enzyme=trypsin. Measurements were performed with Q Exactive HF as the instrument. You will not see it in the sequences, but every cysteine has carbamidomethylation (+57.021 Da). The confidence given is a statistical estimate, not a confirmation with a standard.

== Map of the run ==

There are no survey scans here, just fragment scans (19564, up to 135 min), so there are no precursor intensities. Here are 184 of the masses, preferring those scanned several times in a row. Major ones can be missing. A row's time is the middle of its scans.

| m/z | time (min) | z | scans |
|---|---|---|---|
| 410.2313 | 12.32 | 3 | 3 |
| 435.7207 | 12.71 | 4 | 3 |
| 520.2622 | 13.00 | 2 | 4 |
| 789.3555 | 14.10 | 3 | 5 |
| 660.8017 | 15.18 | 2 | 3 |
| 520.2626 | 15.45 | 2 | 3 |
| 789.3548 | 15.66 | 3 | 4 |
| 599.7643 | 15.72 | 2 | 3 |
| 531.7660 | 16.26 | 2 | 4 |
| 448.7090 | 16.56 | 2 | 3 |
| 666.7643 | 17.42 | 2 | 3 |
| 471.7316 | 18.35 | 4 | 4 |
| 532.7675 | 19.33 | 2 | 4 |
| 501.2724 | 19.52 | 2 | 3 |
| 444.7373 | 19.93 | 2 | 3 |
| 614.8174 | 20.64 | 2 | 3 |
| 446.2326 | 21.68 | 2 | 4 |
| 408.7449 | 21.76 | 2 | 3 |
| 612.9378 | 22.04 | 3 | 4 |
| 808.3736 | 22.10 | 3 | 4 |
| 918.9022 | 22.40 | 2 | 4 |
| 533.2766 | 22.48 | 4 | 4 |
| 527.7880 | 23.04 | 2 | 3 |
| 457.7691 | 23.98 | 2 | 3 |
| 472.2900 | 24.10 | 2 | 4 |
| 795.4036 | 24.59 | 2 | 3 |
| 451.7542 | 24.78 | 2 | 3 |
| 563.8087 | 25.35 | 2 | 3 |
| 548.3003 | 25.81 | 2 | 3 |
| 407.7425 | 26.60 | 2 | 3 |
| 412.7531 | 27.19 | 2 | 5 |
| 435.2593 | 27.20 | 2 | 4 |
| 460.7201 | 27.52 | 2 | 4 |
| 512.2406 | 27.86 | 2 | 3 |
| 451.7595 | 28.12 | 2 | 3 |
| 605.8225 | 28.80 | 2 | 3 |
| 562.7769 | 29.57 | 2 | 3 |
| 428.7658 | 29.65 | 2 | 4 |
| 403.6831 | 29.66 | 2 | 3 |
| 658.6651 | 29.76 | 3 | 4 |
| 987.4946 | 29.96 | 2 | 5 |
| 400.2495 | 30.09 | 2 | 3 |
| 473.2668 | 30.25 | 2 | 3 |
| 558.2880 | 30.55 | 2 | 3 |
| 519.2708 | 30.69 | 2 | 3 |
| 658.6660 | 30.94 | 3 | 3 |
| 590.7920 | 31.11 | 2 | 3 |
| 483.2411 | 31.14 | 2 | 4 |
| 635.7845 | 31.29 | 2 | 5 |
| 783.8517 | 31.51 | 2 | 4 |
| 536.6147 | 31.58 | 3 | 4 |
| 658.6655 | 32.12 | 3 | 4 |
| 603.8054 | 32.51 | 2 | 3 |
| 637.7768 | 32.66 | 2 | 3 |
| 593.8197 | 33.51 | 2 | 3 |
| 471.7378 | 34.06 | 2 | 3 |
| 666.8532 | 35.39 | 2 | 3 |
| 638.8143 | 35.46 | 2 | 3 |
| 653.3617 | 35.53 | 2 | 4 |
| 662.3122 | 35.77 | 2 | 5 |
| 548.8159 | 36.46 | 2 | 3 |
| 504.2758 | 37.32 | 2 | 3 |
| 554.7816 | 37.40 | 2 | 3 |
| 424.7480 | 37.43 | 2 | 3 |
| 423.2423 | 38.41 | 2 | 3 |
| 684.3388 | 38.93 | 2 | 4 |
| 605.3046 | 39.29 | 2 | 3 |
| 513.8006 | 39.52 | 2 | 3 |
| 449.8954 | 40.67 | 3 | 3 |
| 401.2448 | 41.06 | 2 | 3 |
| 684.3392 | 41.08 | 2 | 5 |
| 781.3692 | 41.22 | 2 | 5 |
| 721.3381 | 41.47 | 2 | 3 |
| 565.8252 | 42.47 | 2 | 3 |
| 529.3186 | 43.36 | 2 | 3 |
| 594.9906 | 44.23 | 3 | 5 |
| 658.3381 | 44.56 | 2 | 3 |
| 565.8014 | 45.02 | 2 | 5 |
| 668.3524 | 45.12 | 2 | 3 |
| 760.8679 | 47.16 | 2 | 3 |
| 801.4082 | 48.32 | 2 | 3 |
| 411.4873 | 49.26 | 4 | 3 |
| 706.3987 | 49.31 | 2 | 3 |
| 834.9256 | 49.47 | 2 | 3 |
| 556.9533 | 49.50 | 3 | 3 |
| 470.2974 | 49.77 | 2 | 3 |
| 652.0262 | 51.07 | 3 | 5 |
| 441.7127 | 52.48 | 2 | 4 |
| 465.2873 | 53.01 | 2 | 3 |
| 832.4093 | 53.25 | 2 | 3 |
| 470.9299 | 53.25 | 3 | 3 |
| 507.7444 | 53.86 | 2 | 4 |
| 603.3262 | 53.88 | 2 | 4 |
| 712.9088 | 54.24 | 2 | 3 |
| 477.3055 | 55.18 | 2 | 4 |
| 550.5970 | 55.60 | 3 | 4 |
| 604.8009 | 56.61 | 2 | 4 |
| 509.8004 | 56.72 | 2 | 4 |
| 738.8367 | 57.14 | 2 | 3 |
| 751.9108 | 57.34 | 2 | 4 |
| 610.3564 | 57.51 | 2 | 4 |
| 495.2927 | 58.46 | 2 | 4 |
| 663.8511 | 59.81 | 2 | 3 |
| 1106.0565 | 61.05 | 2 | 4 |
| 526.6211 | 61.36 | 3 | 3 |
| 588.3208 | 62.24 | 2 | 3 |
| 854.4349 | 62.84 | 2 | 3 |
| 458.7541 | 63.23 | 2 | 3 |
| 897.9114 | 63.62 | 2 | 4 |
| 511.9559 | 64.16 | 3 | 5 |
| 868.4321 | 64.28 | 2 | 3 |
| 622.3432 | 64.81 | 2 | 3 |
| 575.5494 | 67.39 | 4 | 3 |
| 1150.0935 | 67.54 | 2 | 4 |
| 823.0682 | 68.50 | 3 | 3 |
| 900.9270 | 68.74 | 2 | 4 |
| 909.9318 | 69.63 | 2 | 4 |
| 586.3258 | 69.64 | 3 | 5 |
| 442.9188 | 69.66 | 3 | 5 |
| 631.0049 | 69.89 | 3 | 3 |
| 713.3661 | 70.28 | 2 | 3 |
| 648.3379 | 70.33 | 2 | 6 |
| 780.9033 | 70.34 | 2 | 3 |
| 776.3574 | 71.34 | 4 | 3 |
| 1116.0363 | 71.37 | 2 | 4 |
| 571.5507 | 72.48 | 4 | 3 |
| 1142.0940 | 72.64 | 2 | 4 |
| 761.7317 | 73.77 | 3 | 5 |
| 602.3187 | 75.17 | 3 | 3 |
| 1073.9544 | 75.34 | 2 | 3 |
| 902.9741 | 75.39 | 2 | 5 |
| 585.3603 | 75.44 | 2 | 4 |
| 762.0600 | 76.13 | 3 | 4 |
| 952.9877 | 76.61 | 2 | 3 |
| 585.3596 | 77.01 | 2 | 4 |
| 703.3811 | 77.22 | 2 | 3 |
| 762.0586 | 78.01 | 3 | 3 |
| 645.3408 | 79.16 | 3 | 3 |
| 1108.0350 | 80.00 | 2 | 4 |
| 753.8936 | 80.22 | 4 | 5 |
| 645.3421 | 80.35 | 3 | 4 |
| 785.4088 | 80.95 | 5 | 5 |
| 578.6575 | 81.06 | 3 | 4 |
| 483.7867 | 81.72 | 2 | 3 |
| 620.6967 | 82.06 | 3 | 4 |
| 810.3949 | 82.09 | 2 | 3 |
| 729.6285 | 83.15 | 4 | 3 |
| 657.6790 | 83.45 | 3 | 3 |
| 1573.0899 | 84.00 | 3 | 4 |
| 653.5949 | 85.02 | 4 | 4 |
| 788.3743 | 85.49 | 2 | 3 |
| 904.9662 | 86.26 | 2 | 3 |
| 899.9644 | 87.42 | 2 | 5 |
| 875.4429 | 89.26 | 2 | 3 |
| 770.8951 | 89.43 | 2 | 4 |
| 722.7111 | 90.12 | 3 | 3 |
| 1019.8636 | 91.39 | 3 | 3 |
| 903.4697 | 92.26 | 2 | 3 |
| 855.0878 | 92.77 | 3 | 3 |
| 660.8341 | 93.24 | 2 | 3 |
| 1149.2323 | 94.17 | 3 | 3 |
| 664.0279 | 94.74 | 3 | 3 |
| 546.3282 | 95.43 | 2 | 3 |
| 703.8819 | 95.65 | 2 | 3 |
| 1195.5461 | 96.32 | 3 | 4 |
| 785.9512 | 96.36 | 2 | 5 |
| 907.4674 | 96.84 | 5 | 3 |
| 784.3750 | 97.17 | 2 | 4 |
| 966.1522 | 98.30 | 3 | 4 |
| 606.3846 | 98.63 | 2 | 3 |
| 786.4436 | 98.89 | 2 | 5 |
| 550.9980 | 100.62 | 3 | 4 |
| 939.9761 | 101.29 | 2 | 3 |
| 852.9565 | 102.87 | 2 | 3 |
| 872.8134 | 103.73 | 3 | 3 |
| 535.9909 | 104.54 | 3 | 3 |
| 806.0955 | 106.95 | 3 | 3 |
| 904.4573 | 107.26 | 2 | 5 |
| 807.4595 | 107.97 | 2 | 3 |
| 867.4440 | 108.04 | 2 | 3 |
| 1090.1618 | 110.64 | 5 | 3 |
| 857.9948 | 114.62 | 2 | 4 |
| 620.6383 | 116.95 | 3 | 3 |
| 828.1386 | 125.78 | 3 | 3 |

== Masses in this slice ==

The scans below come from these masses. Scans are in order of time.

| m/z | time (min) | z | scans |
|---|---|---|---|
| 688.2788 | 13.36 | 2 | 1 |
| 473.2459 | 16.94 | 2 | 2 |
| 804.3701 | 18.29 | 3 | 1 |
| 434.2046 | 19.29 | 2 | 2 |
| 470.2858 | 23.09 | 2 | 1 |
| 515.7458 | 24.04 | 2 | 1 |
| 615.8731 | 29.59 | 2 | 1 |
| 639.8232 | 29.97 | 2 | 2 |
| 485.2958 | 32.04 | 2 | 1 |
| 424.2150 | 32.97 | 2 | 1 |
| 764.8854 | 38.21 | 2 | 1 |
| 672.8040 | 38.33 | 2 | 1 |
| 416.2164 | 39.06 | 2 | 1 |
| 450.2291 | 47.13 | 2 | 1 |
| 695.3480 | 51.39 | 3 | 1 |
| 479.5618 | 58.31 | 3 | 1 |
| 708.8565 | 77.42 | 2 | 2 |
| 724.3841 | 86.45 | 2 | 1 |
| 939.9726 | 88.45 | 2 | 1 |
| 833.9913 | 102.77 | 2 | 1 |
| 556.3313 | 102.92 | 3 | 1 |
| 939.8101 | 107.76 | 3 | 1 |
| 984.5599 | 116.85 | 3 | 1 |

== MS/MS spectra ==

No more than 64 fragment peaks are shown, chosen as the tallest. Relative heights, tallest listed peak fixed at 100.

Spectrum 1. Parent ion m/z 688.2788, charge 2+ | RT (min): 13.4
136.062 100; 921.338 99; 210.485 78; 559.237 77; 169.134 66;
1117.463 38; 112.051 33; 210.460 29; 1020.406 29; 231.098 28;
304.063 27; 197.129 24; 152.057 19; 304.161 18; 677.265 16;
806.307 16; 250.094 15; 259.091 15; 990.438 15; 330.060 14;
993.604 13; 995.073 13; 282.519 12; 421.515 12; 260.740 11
Rank 1: EEPVDEDEEER
Probability: 0.99
Assignments: [(169.134, "PV-CO internal"), (197.129, "PV internal"), (231.098, "a2"), (259.091, "b2"), (304.161, "y2"), (559.237, "y9++"), (677.265, "y5"), (806.307, "y6"), (921.338, "y7"), (1020.406, "y8"), (1117.463, "y9")]

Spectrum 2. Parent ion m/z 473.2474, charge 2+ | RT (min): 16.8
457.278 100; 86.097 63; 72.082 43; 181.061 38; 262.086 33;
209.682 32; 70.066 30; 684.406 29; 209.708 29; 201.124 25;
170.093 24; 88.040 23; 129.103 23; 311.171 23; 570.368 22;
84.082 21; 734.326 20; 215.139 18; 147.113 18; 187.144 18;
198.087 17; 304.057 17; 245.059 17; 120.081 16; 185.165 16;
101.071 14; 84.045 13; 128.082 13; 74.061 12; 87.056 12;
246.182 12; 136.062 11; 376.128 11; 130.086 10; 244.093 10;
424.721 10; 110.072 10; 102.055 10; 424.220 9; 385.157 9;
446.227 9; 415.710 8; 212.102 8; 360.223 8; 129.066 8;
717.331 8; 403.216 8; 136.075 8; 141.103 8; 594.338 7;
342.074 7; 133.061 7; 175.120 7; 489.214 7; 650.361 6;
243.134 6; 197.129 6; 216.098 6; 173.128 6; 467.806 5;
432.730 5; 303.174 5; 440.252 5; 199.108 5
Rank 1: NM[+15.9949]NLPNVK
Probability: 0.90
Assignments: [(70.066, "imm(P)"), (72.082, "imm(V)"), (84.082, "imm(K-NH3)"), (86.097, "imm(L/I)"), (87.056, "a1"), (129.103, "y1-H2O"), (130.086, "y1-NH3"), (147.113, "y1"), (198.087, "b2-CH4SO"), (212.102, "PN internal"), (245.059, "b2-NH3"), (246.182, "y2"), (262.086, "b2"), (311.171, "PNV internal"), (360.223, "y3"), (376.128, "b3"), (440.252, "y4-NH3"), (457.278, "y4"), (489.214, "b4"), (570.368, "y5"), (684.406, "y6")]

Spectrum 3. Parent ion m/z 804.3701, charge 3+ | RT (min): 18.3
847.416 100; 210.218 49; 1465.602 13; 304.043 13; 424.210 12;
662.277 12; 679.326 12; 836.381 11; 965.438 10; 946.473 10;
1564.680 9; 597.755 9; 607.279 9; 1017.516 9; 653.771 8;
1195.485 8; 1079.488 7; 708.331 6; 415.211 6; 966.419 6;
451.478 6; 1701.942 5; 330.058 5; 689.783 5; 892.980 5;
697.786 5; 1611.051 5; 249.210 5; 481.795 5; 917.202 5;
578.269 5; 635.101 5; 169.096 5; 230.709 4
Rank 1: RFSSETQENDEAAVPATSSQEK
Probability: 0.99
Assignments: [(169.096, "PA internal"), (415.211, "y8-H2O++"), (424.210, "y8++"), (578.269, "y5"), (597.755, "b10++"), (607.279, "b5"), (653.771, "b11-NH3++"), (662.277, "b11++"), (679.326, "y6"), (697.786, "b12++"), (708.331, "b6"), (836.381, "b7"), (847.416, "y8"), (946.473, "y9"), (965.438, "b8"), (1017.516, "y10"), (1079.488, "b9"), (1465.602, "b13"), (1564.680, "b14")]

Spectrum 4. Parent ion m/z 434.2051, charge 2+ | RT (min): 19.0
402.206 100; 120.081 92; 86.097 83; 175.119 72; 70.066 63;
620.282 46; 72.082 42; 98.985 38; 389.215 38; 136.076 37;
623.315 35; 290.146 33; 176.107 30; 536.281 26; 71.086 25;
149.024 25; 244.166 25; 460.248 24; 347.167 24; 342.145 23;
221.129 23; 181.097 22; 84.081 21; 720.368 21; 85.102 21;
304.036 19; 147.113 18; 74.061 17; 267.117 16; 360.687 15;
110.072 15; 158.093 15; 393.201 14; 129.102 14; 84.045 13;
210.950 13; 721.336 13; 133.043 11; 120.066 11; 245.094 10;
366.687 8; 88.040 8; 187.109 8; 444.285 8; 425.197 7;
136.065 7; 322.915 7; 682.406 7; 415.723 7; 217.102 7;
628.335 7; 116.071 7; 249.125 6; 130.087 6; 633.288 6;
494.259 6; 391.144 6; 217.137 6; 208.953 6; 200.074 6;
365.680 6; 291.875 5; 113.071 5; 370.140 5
Rank 1: M[+15.9949]PSFVDR
Probability: 0.99
Assignments: [(70.066, "imm(P)"), (72.082, "imm(V)"), (88.040, "imm(D)"), (120.081, "imm(F)"), (158.093, "y1-NH3"), (175.119, "y1"), (181.097, "b2-CH4SO"), (217.102, "a2"), (245.094, "b2"), (290.146, "y2"), (360.687, "y6++"), (389.215, "y3"), (402.206, "parent-CH4SO++"), (425.197, "parent-H2O++"), (536.281, "y4"), (623.315, "y5"), (720.368, "y6")]

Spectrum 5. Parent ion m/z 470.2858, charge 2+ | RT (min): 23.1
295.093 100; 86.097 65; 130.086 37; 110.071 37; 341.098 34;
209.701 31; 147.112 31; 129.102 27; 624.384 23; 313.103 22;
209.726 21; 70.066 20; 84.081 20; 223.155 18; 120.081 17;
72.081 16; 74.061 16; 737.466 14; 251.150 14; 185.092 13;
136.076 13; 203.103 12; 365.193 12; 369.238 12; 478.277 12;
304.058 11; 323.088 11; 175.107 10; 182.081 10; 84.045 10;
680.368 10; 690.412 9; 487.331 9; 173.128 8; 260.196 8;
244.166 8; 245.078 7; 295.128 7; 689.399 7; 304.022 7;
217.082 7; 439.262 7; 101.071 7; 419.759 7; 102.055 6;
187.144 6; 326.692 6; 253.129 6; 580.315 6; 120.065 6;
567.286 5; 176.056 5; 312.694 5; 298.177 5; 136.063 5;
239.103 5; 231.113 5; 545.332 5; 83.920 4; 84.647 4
Rank 1: TTLHNLLK
Probability: 0.99
Assignments: [(74.061, "a1"), (84.081, "imm(K-NH3)"), (86.097, "imm(L/I)"), (110.071, "imm(H)"), (129.102, "y1-H2O"), (130.086, "y1-NH3"), (147.112, "y1"), (175.107, "a2"), (185.092, "b2-H2O"), (203.103, "b2"), (244.166, "y4++"), (260.196, "y2"), (298.177, "b3-H2O"), (312.694, "y5++"), (365.193, "LHN internal"), (369.238, "y6++"), (419.759, "y7++"), (478.277, "LHNL internal"), (487.331, "y4"), (567.286, "b5"), (624.384, "y5"), (680.368, "b6"), (737.466, "y6")]

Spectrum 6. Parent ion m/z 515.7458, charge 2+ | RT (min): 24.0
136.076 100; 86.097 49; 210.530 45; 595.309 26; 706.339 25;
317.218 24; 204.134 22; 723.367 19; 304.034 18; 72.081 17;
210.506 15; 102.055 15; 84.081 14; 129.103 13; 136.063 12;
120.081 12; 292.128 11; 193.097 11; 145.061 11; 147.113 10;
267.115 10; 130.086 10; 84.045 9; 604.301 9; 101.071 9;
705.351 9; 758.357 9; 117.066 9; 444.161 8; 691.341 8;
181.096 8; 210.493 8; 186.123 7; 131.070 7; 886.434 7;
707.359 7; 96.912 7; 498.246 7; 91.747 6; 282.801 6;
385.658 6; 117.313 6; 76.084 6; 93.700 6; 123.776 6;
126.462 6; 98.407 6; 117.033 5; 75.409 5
Rank 1: SGYQYDIGK
Probability: 0.99
Assignments: [(84.045, "imm(Q-NH3)"), (84.081, "imm(K-NH3)"), (86.097, "imm(L/I)"), (101.071, "imm(Q)"), (117.066, "a2"), (129.103, "y1-H2O"), (130.086, "y1-NH3"), (136.076, "imm(Y)"), (145.061, "b2"), (147.113, "y1"), (186.123, "y2-H2O"), (204.134, "y2"), (292.128, "YQ internal"), (317.218, "y3"), (595.309, "y5"), (705.351, "y6-H2O"), (706.339, "y6-NH3"), (723.367, "y6"), (886.434, "y7")]

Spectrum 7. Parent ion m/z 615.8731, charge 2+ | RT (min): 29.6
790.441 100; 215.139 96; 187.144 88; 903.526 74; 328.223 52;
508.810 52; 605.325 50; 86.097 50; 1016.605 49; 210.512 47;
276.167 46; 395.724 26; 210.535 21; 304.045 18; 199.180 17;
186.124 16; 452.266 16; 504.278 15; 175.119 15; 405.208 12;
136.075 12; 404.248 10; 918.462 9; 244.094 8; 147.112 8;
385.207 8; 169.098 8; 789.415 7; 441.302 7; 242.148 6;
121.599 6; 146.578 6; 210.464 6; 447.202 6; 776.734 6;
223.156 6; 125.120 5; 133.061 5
Rank 1: TLILRAGVTMR
Probability: 0.90
Assignments: [(86.097, "imm(L/I)"), (175.119, "y1"), (187.144, "a2"), (215.139, "b2"), (328.223, "b3"), (395.724, "y7++"), (441.302, "b4"), (452.266, "y8++"), (508.810, "y9++"), (790.441, "y7"), (903.526, "y8"), (1016.605, "y9")]

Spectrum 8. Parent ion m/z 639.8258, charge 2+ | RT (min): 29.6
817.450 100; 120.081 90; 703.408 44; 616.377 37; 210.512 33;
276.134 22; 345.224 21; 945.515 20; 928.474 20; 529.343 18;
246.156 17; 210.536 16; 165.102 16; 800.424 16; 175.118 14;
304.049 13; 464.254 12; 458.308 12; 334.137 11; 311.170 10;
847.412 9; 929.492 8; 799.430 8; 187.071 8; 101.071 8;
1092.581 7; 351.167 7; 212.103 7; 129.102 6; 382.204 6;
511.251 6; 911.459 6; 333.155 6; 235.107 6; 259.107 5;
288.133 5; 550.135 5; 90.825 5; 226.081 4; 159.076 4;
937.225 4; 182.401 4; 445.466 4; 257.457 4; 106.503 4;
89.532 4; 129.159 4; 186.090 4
Rank 1: ADFQNSSAIVAR
Probability: 0.99
Assignments: [(101.071, "imm(Q)"), (120.081, "imm(F)"), (159.076, "a2"), (175.118, "y1"), (187.071, "b2"), (246.156, "y2"), (276.134, "FQ internal"), (334.137, "b3"), (345.224, "y3"), (458.308, "y4"), (464.254, "y9-H2O++"), (529.343, "y5"), (616.377, "y6"), (703.408, "y7"), (800.424, "y8-NH3"), (817.450, "y8"), (928.474, "y9-NH3"), (945.515, "y9"), (1092.581, "y10")]

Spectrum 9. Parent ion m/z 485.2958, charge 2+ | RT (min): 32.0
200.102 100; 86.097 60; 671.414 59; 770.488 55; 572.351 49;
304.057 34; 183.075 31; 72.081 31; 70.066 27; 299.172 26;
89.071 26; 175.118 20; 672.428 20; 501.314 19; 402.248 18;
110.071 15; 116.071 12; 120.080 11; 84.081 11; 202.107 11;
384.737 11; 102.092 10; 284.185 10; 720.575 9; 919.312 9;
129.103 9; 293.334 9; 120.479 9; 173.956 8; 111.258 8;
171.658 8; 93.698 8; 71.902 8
Rank 1: AQVVAVGLGR
Probability: 0.99
Assignments: [(72.081, "imm(V)"), (86.097, "imm(L/I)"), (175.118, "y1"), (183.075, "b2-NH3"), (200.102, "b2"), (299.172, "b3"), (402.248, "y4"), (501.314, "y5"), (572.351, "y6"), (671.414, "y7"), (770.488, "y8")]

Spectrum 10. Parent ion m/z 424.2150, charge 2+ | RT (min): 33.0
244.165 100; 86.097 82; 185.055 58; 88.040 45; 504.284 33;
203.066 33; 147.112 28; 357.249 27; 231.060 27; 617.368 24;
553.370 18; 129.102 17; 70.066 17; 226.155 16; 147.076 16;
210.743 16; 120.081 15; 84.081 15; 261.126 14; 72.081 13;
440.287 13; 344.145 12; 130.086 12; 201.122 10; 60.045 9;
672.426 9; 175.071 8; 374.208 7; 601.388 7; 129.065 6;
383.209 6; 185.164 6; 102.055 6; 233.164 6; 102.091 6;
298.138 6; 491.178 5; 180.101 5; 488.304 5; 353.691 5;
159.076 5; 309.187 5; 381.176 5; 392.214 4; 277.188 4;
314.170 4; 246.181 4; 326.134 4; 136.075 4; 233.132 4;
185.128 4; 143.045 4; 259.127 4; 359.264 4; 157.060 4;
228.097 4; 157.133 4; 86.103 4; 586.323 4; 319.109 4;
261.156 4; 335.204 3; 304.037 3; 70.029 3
Rank 1: DDLM[+15.9949]LPK
Probability: 0.99
Assignments: [(70.066, "imm(P)"), (84.081, "imm(K-NH3)"), (86.097, "imm(L/I)"), (88.040, "a1"), (129.102, "y1-H2O"), (130.086, "y1-NH3"), (147.112, "y1"), (203.066, "a2"), (226.155, "y2-H2O"), (231.060, "b2"), (233.132, "LM[+15.9949]-CO internal"), (244.165, "y2"), (261.126, "LM[+15.9949] internal"), (277.188, "y5-CH4SO++"), (309.187, "y5++"), (326.134, "b3-H2O"), (344.145, "b3"), (357.249, "y3"), (374.208, "LM[+15.9949]L internal"), (392.214, "parent-CH4SO++"), (440.287, "y4-CH4SO"), (491.178, "b4"), (504.284, "y4"), (553.370, "y5-CH4SO"), (617.368, "y5")]

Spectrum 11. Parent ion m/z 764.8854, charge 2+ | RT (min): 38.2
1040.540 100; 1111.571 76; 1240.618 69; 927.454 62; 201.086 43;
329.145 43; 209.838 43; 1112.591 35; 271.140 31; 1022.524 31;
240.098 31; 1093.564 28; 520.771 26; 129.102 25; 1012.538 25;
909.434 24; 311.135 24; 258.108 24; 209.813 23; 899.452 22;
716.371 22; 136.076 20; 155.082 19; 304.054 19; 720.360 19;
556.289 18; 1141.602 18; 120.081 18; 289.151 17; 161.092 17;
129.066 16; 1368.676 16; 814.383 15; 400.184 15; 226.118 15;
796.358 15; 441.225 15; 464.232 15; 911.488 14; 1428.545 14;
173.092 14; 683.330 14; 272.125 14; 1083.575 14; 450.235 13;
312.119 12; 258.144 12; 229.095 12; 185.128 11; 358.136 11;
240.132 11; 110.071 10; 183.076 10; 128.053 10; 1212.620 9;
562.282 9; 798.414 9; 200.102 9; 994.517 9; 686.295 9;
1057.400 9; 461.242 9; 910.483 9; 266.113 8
Rank 1: EAEEARQILAEQAA
Probability: 0.99
Assignments: [(161.092, "y2"), (173.092, "a2"), (183.076, "b2-H2O"), (185.128, "LA internal"), (200.102, "QA internal"), (201.086, "b2"), (240.098, "EQ-H2O internal"), (258.108, "EQ internal"), (271.140, "y3-H2O"), (272.125, "y3-NH3"), (289.151, "y3"), (311.135, "AEQ-H2O internal"), (312.119, "b3-H2O"), (329.145, "AEQ internal"), (400.184, "y4-H2O"), (464.232, "b8++"), (520.771, "b9++"), (556.289, "b10++"), (720.360, "b13++"), (796.358, "b7-H2O"), (899.452, "a8"), (909.434, "b8-H2O"), (927.454, "b8"), (1012.538, "a9"), (1022.524, "b9-H2O"), (1040.540, "b9"), (1083.575, "a10"), (1093.564, "b10-H2O"), (1111.571, "b10"), (1212.620, "a11"), (1240.618, "b11"), (1368.676, "b12")]

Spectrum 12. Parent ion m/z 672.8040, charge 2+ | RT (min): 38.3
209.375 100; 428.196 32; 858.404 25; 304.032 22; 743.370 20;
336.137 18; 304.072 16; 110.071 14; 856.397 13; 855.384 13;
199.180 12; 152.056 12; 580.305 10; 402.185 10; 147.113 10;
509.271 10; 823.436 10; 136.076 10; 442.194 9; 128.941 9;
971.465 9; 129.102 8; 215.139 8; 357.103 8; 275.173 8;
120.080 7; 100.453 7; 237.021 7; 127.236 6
Rank 1: SGDNLDYASFQK
Probability: 0.99
Assignments: [(120.080, "imm(F)"), (129.102, "y1-H2O"), (136.076, "imm(Y)"), (147.113, "y1"), (275.173, "y2"), (357.103, "b4-NH3"), (509.271, "y4"), (580.305, "y5"), (743.370, "y6"), (858.404, "y7"), (971.465, "y8")]

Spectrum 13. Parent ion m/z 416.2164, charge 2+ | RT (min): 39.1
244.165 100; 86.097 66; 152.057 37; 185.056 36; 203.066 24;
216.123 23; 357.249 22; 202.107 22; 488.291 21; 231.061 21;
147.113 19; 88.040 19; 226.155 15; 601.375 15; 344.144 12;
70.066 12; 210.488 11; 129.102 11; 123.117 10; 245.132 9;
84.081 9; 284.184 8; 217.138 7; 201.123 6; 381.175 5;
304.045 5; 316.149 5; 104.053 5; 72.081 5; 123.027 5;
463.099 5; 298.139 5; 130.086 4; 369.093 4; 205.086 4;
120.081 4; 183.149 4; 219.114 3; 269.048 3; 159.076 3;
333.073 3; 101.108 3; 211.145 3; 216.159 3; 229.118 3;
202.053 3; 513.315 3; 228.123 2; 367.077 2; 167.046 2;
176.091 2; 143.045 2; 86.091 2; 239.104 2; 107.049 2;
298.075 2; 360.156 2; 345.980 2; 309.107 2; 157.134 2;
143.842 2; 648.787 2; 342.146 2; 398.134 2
Against scan 10, this peptide measures about 16.00 Da lighter. Recurring here: scan 10's b2, b3, y1, y2 and y3. Shifted by that mass: scan 10's y4 to 488.291, y5 to 601.375.
Rank 1: DDLMLPK
Probability: 0.99
Assignments: [(70.066, "imm(P)"), (84.081, "imm(K-NH3)"), (86.097, "imm(L/I)"), (88.040, "a1"), (101.108, "imm(K)"), (104.053, "imm(M)"), (129.102, "y1-H2O"), (130.086, "y1-NH3"), (147.113, "y1"), (183.149, "LP-CO internal"), (201.123, "DL-CO internal"), (203.066, "a2"), (211.145, "LP internal"), (217.138, "LM-CO internal"), (226.155, "y2-H2O"), (229.118, "DL internal"), (231.061, "b2"), (244.165, "y2"), (245.132, "LM internal"), (316.149, "a3"), (344.144, "b3"), (357.249, "y3"), (360.156, "DLM internal"), (488.291, "y4"), (601.375, "y5")]

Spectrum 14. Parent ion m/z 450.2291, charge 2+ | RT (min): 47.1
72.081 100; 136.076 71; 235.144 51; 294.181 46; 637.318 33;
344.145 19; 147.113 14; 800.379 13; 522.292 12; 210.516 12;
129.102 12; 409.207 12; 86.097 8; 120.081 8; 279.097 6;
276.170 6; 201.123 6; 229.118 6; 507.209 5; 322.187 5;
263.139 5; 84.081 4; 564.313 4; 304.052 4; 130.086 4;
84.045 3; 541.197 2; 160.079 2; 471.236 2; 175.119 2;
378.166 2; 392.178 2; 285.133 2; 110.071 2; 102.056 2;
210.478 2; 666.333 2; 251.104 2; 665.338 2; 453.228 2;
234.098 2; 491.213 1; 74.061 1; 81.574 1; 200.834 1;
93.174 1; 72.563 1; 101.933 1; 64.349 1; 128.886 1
Rank 1: VYDLDFK
Probability: 0.99
Assignments: [(72.081, "imm(V)"), (84.081, "imm(K-NH3)"), (86.097, "imm(L/I)"), (120.081, "imm(F)"), (129.102, "y1-H2O"), (130.086, "y1-NH3"), (136.076, "imm(Y)"), (147.113, "y1"), (201.123, "DL-CO internal"), (229.118, "DL internal"), (235.144, "a2"), (251.104, "YD-CO internal"), (263.139, "b2"), (276.170, "y2-H2O"), (279.097, "YD internal"), (294.181, "y2"), (344.145, "DLD internal"), (378.166, "b3"), (392.178, "y3-NH3"), (409.207, "y3"), (491.213, "DLDF internal"), (507.209, "YDLD internal"), (522.292, "y4"), (637.318, "y5"), (800.379, "y6")]

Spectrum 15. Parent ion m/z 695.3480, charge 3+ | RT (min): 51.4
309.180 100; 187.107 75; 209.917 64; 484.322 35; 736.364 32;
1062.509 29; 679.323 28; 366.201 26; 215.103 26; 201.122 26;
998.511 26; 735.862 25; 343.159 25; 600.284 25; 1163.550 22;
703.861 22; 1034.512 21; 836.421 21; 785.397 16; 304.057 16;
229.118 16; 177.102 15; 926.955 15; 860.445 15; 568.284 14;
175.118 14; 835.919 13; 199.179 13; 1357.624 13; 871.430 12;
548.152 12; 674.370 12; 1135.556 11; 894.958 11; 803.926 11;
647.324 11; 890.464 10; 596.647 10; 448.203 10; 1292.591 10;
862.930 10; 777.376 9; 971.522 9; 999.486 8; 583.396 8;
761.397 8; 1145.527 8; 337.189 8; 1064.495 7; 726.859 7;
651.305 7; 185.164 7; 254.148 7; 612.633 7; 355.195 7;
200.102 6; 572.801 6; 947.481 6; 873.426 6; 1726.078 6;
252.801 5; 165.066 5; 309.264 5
Rank 1: DVQATVIGTHGDCM[+15.9949]VPLVR
Probability: 0.99
Assignments: [(175.118, "y1"), (187.107, "a2"), (215.103, "b2"), (343.159, "b3"), (484.322, "y4"), (568.284, "y10-CH4SO++"), (583.396, "y5"), (600.284, "y10++"), (647.324, "y12-CH4SO++"), (679.323, "y12++"), (703.861, "y13-CH4SO++"), (726.859, "y13-H2O++"), (735.862, "y13++"), (736.364, "y13++ M+1"), (785.397, "y14++"), (803.926, "y15-CH4SO++"), (835.919, "y15++"), (836.421, "y15++ M+1"), (862.930, "y16-NH3++"), (871.430, "y16++"), (873.426, "y7-NH3"), (890.464, "y7"), (926.955, "y17-NH3++"), (998.511, "y9-CH4SO"), (1062.509, "y9"), (1357.624, "y12")]

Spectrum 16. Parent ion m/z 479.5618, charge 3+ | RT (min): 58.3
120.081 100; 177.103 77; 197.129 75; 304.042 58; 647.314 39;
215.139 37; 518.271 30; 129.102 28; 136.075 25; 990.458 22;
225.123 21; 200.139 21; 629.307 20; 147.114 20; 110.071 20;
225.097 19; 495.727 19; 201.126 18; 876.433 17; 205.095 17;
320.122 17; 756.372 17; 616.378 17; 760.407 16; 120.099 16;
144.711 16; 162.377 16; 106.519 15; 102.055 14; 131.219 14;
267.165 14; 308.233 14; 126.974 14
Rank 1: ELGFDDIEFSHK
Probability: 0.90
Assignments: [(102.055, "a1"), (110.071, "imm(H)"), (120.081, "imm(F)"), (129.102, "y1-H2O"), (147.114, "y1"), (177.103, "y3-H2O++"), (205.095, "GF internal"), (215.139, "a2"), (225.097, "SH internal"), (225.123, "b2-H2O"), (495.727, "y8++"), (518.271, "y4"), (629.307, "y5-H2O"), (647.314, "y5"), (760.407, "y6"), (990.458, "y8")]

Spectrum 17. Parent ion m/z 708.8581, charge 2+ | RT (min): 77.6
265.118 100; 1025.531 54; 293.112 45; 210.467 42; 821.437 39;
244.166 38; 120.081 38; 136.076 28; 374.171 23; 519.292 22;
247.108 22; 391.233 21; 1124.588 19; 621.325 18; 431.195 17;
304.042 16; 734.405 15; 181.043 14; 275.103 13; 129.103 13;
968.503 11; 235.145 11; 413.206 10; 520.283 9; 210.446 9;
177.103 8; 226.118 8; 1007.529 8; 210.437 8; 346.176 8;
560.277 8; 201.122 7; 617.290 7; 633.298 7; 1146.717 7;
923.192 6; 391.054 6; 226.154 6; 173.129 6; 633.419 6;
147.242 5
Rank 1: EYVGFSLTEFPK
Probability: 0.99
Assignments: [(120.081, "imm(F)"), (129.103, "y1-H2O"), (136.076, "imm(Y)"), (173.129, "SL-CO internal"), (201.122, "SL internal"), (226.154, "y2-H2O"), (244.166, "y2"), (265.118, "a2"), (275.103, "b2-H2O"), (293.112, "b2"), (374.171, "b3-H2O"), (391.233, "y3"), (431.195, "b4-H2O"), (520.283, "y4"), (621.325, "y5"), (734.405, "y6"), (821.437, "y7"), (968.503, "y8"), (1007.529, "y9-H2O"), (1025.531, "y9"), (1124.588, "y10")]

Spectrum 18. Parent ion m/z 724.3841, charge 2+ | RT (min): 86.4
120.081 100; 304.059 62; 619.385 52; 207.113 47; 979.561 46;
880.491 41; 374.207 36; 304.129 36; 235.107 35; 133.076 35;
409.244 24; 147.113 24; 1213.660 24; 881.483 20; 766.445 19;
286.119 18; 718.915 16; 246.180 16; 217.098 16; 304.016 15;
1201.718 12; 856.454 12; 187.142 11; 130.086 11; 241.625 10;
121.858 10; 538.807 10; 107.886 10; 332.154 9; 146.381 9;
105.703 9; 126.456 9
Rank 1: FSSFVNFPIYVK
Probability: 0.99
Assignments: [(120.081, "imm(F)"), (130.086, "y1-NH3"), (147.113, "y1"), (207.113, "a2"), (217.098, "b2-H2O"), (235.107, "b2"), (246.180, "y2"), (304.129, "b3-H2O"), (374.207, "PIY internal"), (409.244, "y3"), (619.385, "y5"), (766.445, "y6"), (880.491, "y7"), (979.561, "y8"), (1213.660, "y10")]

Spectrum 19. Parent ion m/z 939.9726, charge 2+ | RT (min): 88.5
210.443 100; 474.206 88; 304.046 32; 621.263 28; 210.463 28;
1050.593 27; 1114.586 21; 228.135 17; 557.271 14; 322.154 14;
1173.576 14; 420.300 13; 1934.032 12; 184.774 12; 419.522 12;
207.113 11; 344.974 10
Rank 1: VQFNFEPGLLIPSDM[+15.9949]R
Probability: 0.90
Assignments: [(228.135, "b2"), (322.154, "y2"), (557.271, "y5-CH4SO"), (621.263, "y5"), (1050.593, "y10-CH4SO"), (1114.586, "y10")]

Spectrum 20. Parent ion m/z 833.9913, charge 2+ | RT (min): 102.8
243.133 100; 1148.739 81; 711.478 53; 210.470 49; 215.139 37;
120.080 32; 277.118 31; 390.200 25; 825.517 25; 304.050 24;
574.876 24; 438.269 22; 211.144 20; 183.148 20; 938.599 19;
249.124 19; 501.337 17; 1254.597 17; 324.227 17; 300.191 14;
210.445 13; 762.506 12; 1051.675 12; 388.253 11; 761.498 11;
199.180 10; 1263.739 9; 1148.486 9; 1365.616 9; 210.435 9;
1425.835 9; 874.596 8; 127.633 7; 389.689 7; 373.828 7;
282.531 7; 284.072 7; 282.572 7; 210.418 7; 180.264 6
Rank 1: LEFEPLLNPLLLQK
Probability: 0.99
Assignments: [(120.080, "imm(F)"), (183.148, "PL-CO internal"), (211.144, "PL internal"), (215.139, "a2"), (243.133, "b2"), (249.124, "EF-CO internal"), (277.118, "EF internal"), (324.227, "PLL internal"), (388.253, "y3"), (390.200, "b3"), (438.269, "PLLN internal"), (501.337, "y4"), (574.876, "y10++"), (711.478, "y6"), (825.517, "y7"), (938.599, "y8"), (1051.675, "y9"), (1148.739, "y10")]

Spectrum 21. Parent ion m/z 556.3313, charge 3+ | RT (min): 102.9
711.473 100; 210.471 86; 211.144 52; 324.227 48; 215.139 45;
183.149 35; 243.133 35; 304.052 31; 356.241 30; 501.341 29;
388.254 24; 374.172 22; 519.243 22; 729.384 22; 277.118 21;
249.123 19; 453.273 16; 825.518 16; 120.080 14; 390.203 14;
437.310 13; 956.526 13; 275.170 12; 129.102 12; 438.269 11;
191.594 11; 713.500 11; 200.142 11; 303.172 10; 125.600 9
Same neutral mass as scan 20, in a different charge state and at about the same time. Shared peaks include that scan's b2, b3, y3, y4, y6 and y7.
Rank 1: LEFEPLLNPLLLQK
Probability: 0.99
Assignments: [(120.080, "imm(F)"), (129.102, "y1-H2O"), (183.149, "PL-CO internal"), (211.144, "PL internal"), (215.139, "a2"), (243.133, "b2"), (249.123, "EF-CO internal"), (275.170, "y2"), (277.118, "EF internal"), (324.227, "PLL internal"), (356.241, "y6++"), (374.172, "FEP internal"), (388.254, "y3"), (390.203, "b3"), (437.310, "PLLL internal"), (438.269, "PLLN internal"), (453.273, "EPLL internal"), (501.341, "y4"), (519.243, "b4"), (711.473, "y6"), (729.384, "b6"), (825.518, "y7")]

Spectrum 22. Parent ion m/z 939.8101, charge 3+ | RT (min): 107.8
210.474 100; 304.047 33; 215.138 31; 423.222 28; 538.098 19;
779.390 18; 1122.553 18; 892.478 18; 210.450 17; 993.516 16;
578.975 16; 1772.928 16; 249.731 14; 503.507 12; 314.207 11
Rank 1: TLQMLRENLEEEAIIM[+15.9949]KDVPDWK
Probability: 0.40
Also possible: TLQM[+15.9949]LRENLEEEAIIMKDVPDWK [0.15]
Localization is not certain.
Assignments (best match): [(215.138, "b2"), (779.390, "b13++"), (892.478, "b15++")]

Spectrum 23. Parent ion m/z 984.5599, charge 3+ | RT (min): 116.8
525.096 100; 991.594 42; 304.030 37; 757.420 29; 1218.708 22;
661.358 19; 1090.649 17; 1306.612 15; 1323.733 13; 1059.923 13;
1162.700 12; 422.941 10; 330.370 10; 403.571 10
Rank 1: ALSIESRPPIQEVIEAGAVPLFVQFLK
Probability: 0.60
Assignments: [(661.358, "b12++"), (757.420, "b7"), (991.594, "y8"), (1090.649, "y9"), (1218.708, "y11")]

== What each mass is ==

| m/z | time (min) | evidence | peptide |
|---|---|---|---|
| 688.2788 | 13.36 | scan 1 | EEPVDEDEEER |
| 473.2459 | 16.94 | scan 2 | NM[+15.9949]NLPNVK |
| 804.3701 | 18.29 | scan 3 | RFSSETQENDEAAVPATSSQEK |
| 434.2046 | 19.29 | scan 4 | M[+15.9949]PSFVDR |
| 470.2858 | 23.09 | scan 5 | TTLHNLLK |
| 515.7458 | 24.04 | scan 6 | SGYQYDIGK |
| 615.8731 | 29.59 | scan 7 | TLILRAGVTMR |
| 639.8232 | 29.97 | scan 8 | ADFQNSSAIVAR |
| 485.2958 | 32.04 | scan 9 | AQVVAVGLGR |
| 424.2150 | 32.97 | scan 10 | DDLM[+15.9949]LPK |
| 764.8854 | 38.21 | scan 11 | EAEEARQILAEQAA |
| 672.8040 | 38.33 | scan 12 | SGDNLDYASFQK |
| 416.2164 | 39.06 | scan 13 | DDLMLPK |
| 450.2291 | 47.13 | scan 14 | VYDLDFK |
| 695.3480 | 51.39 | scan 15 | DVQATVIGTHGDCM[+15.9949]VPLVR |
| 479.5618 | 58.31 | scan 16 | ELGFDDIEFSHK |
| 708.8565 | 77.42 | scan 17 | EYVGFSLTEFPK |
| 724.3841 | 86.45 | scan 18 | FSSFVNFPIYVK |
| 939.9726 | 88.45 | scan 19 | VQFNFEPGLLIPSDM[+15.9949]R |
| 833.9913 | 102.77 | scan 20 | LEFEPLLNPLLLQK |
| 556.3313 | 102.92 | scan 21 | LEFEPLLNPLLLQK |
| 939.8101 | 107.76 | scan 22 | TLQMLRENLEEEAIIM[+15.9949]KDVPDWK (only a guess) |
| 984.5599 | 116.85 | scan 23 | ALSIESRPPIQEVIEAGAVPLFVQFLK (uncertain) |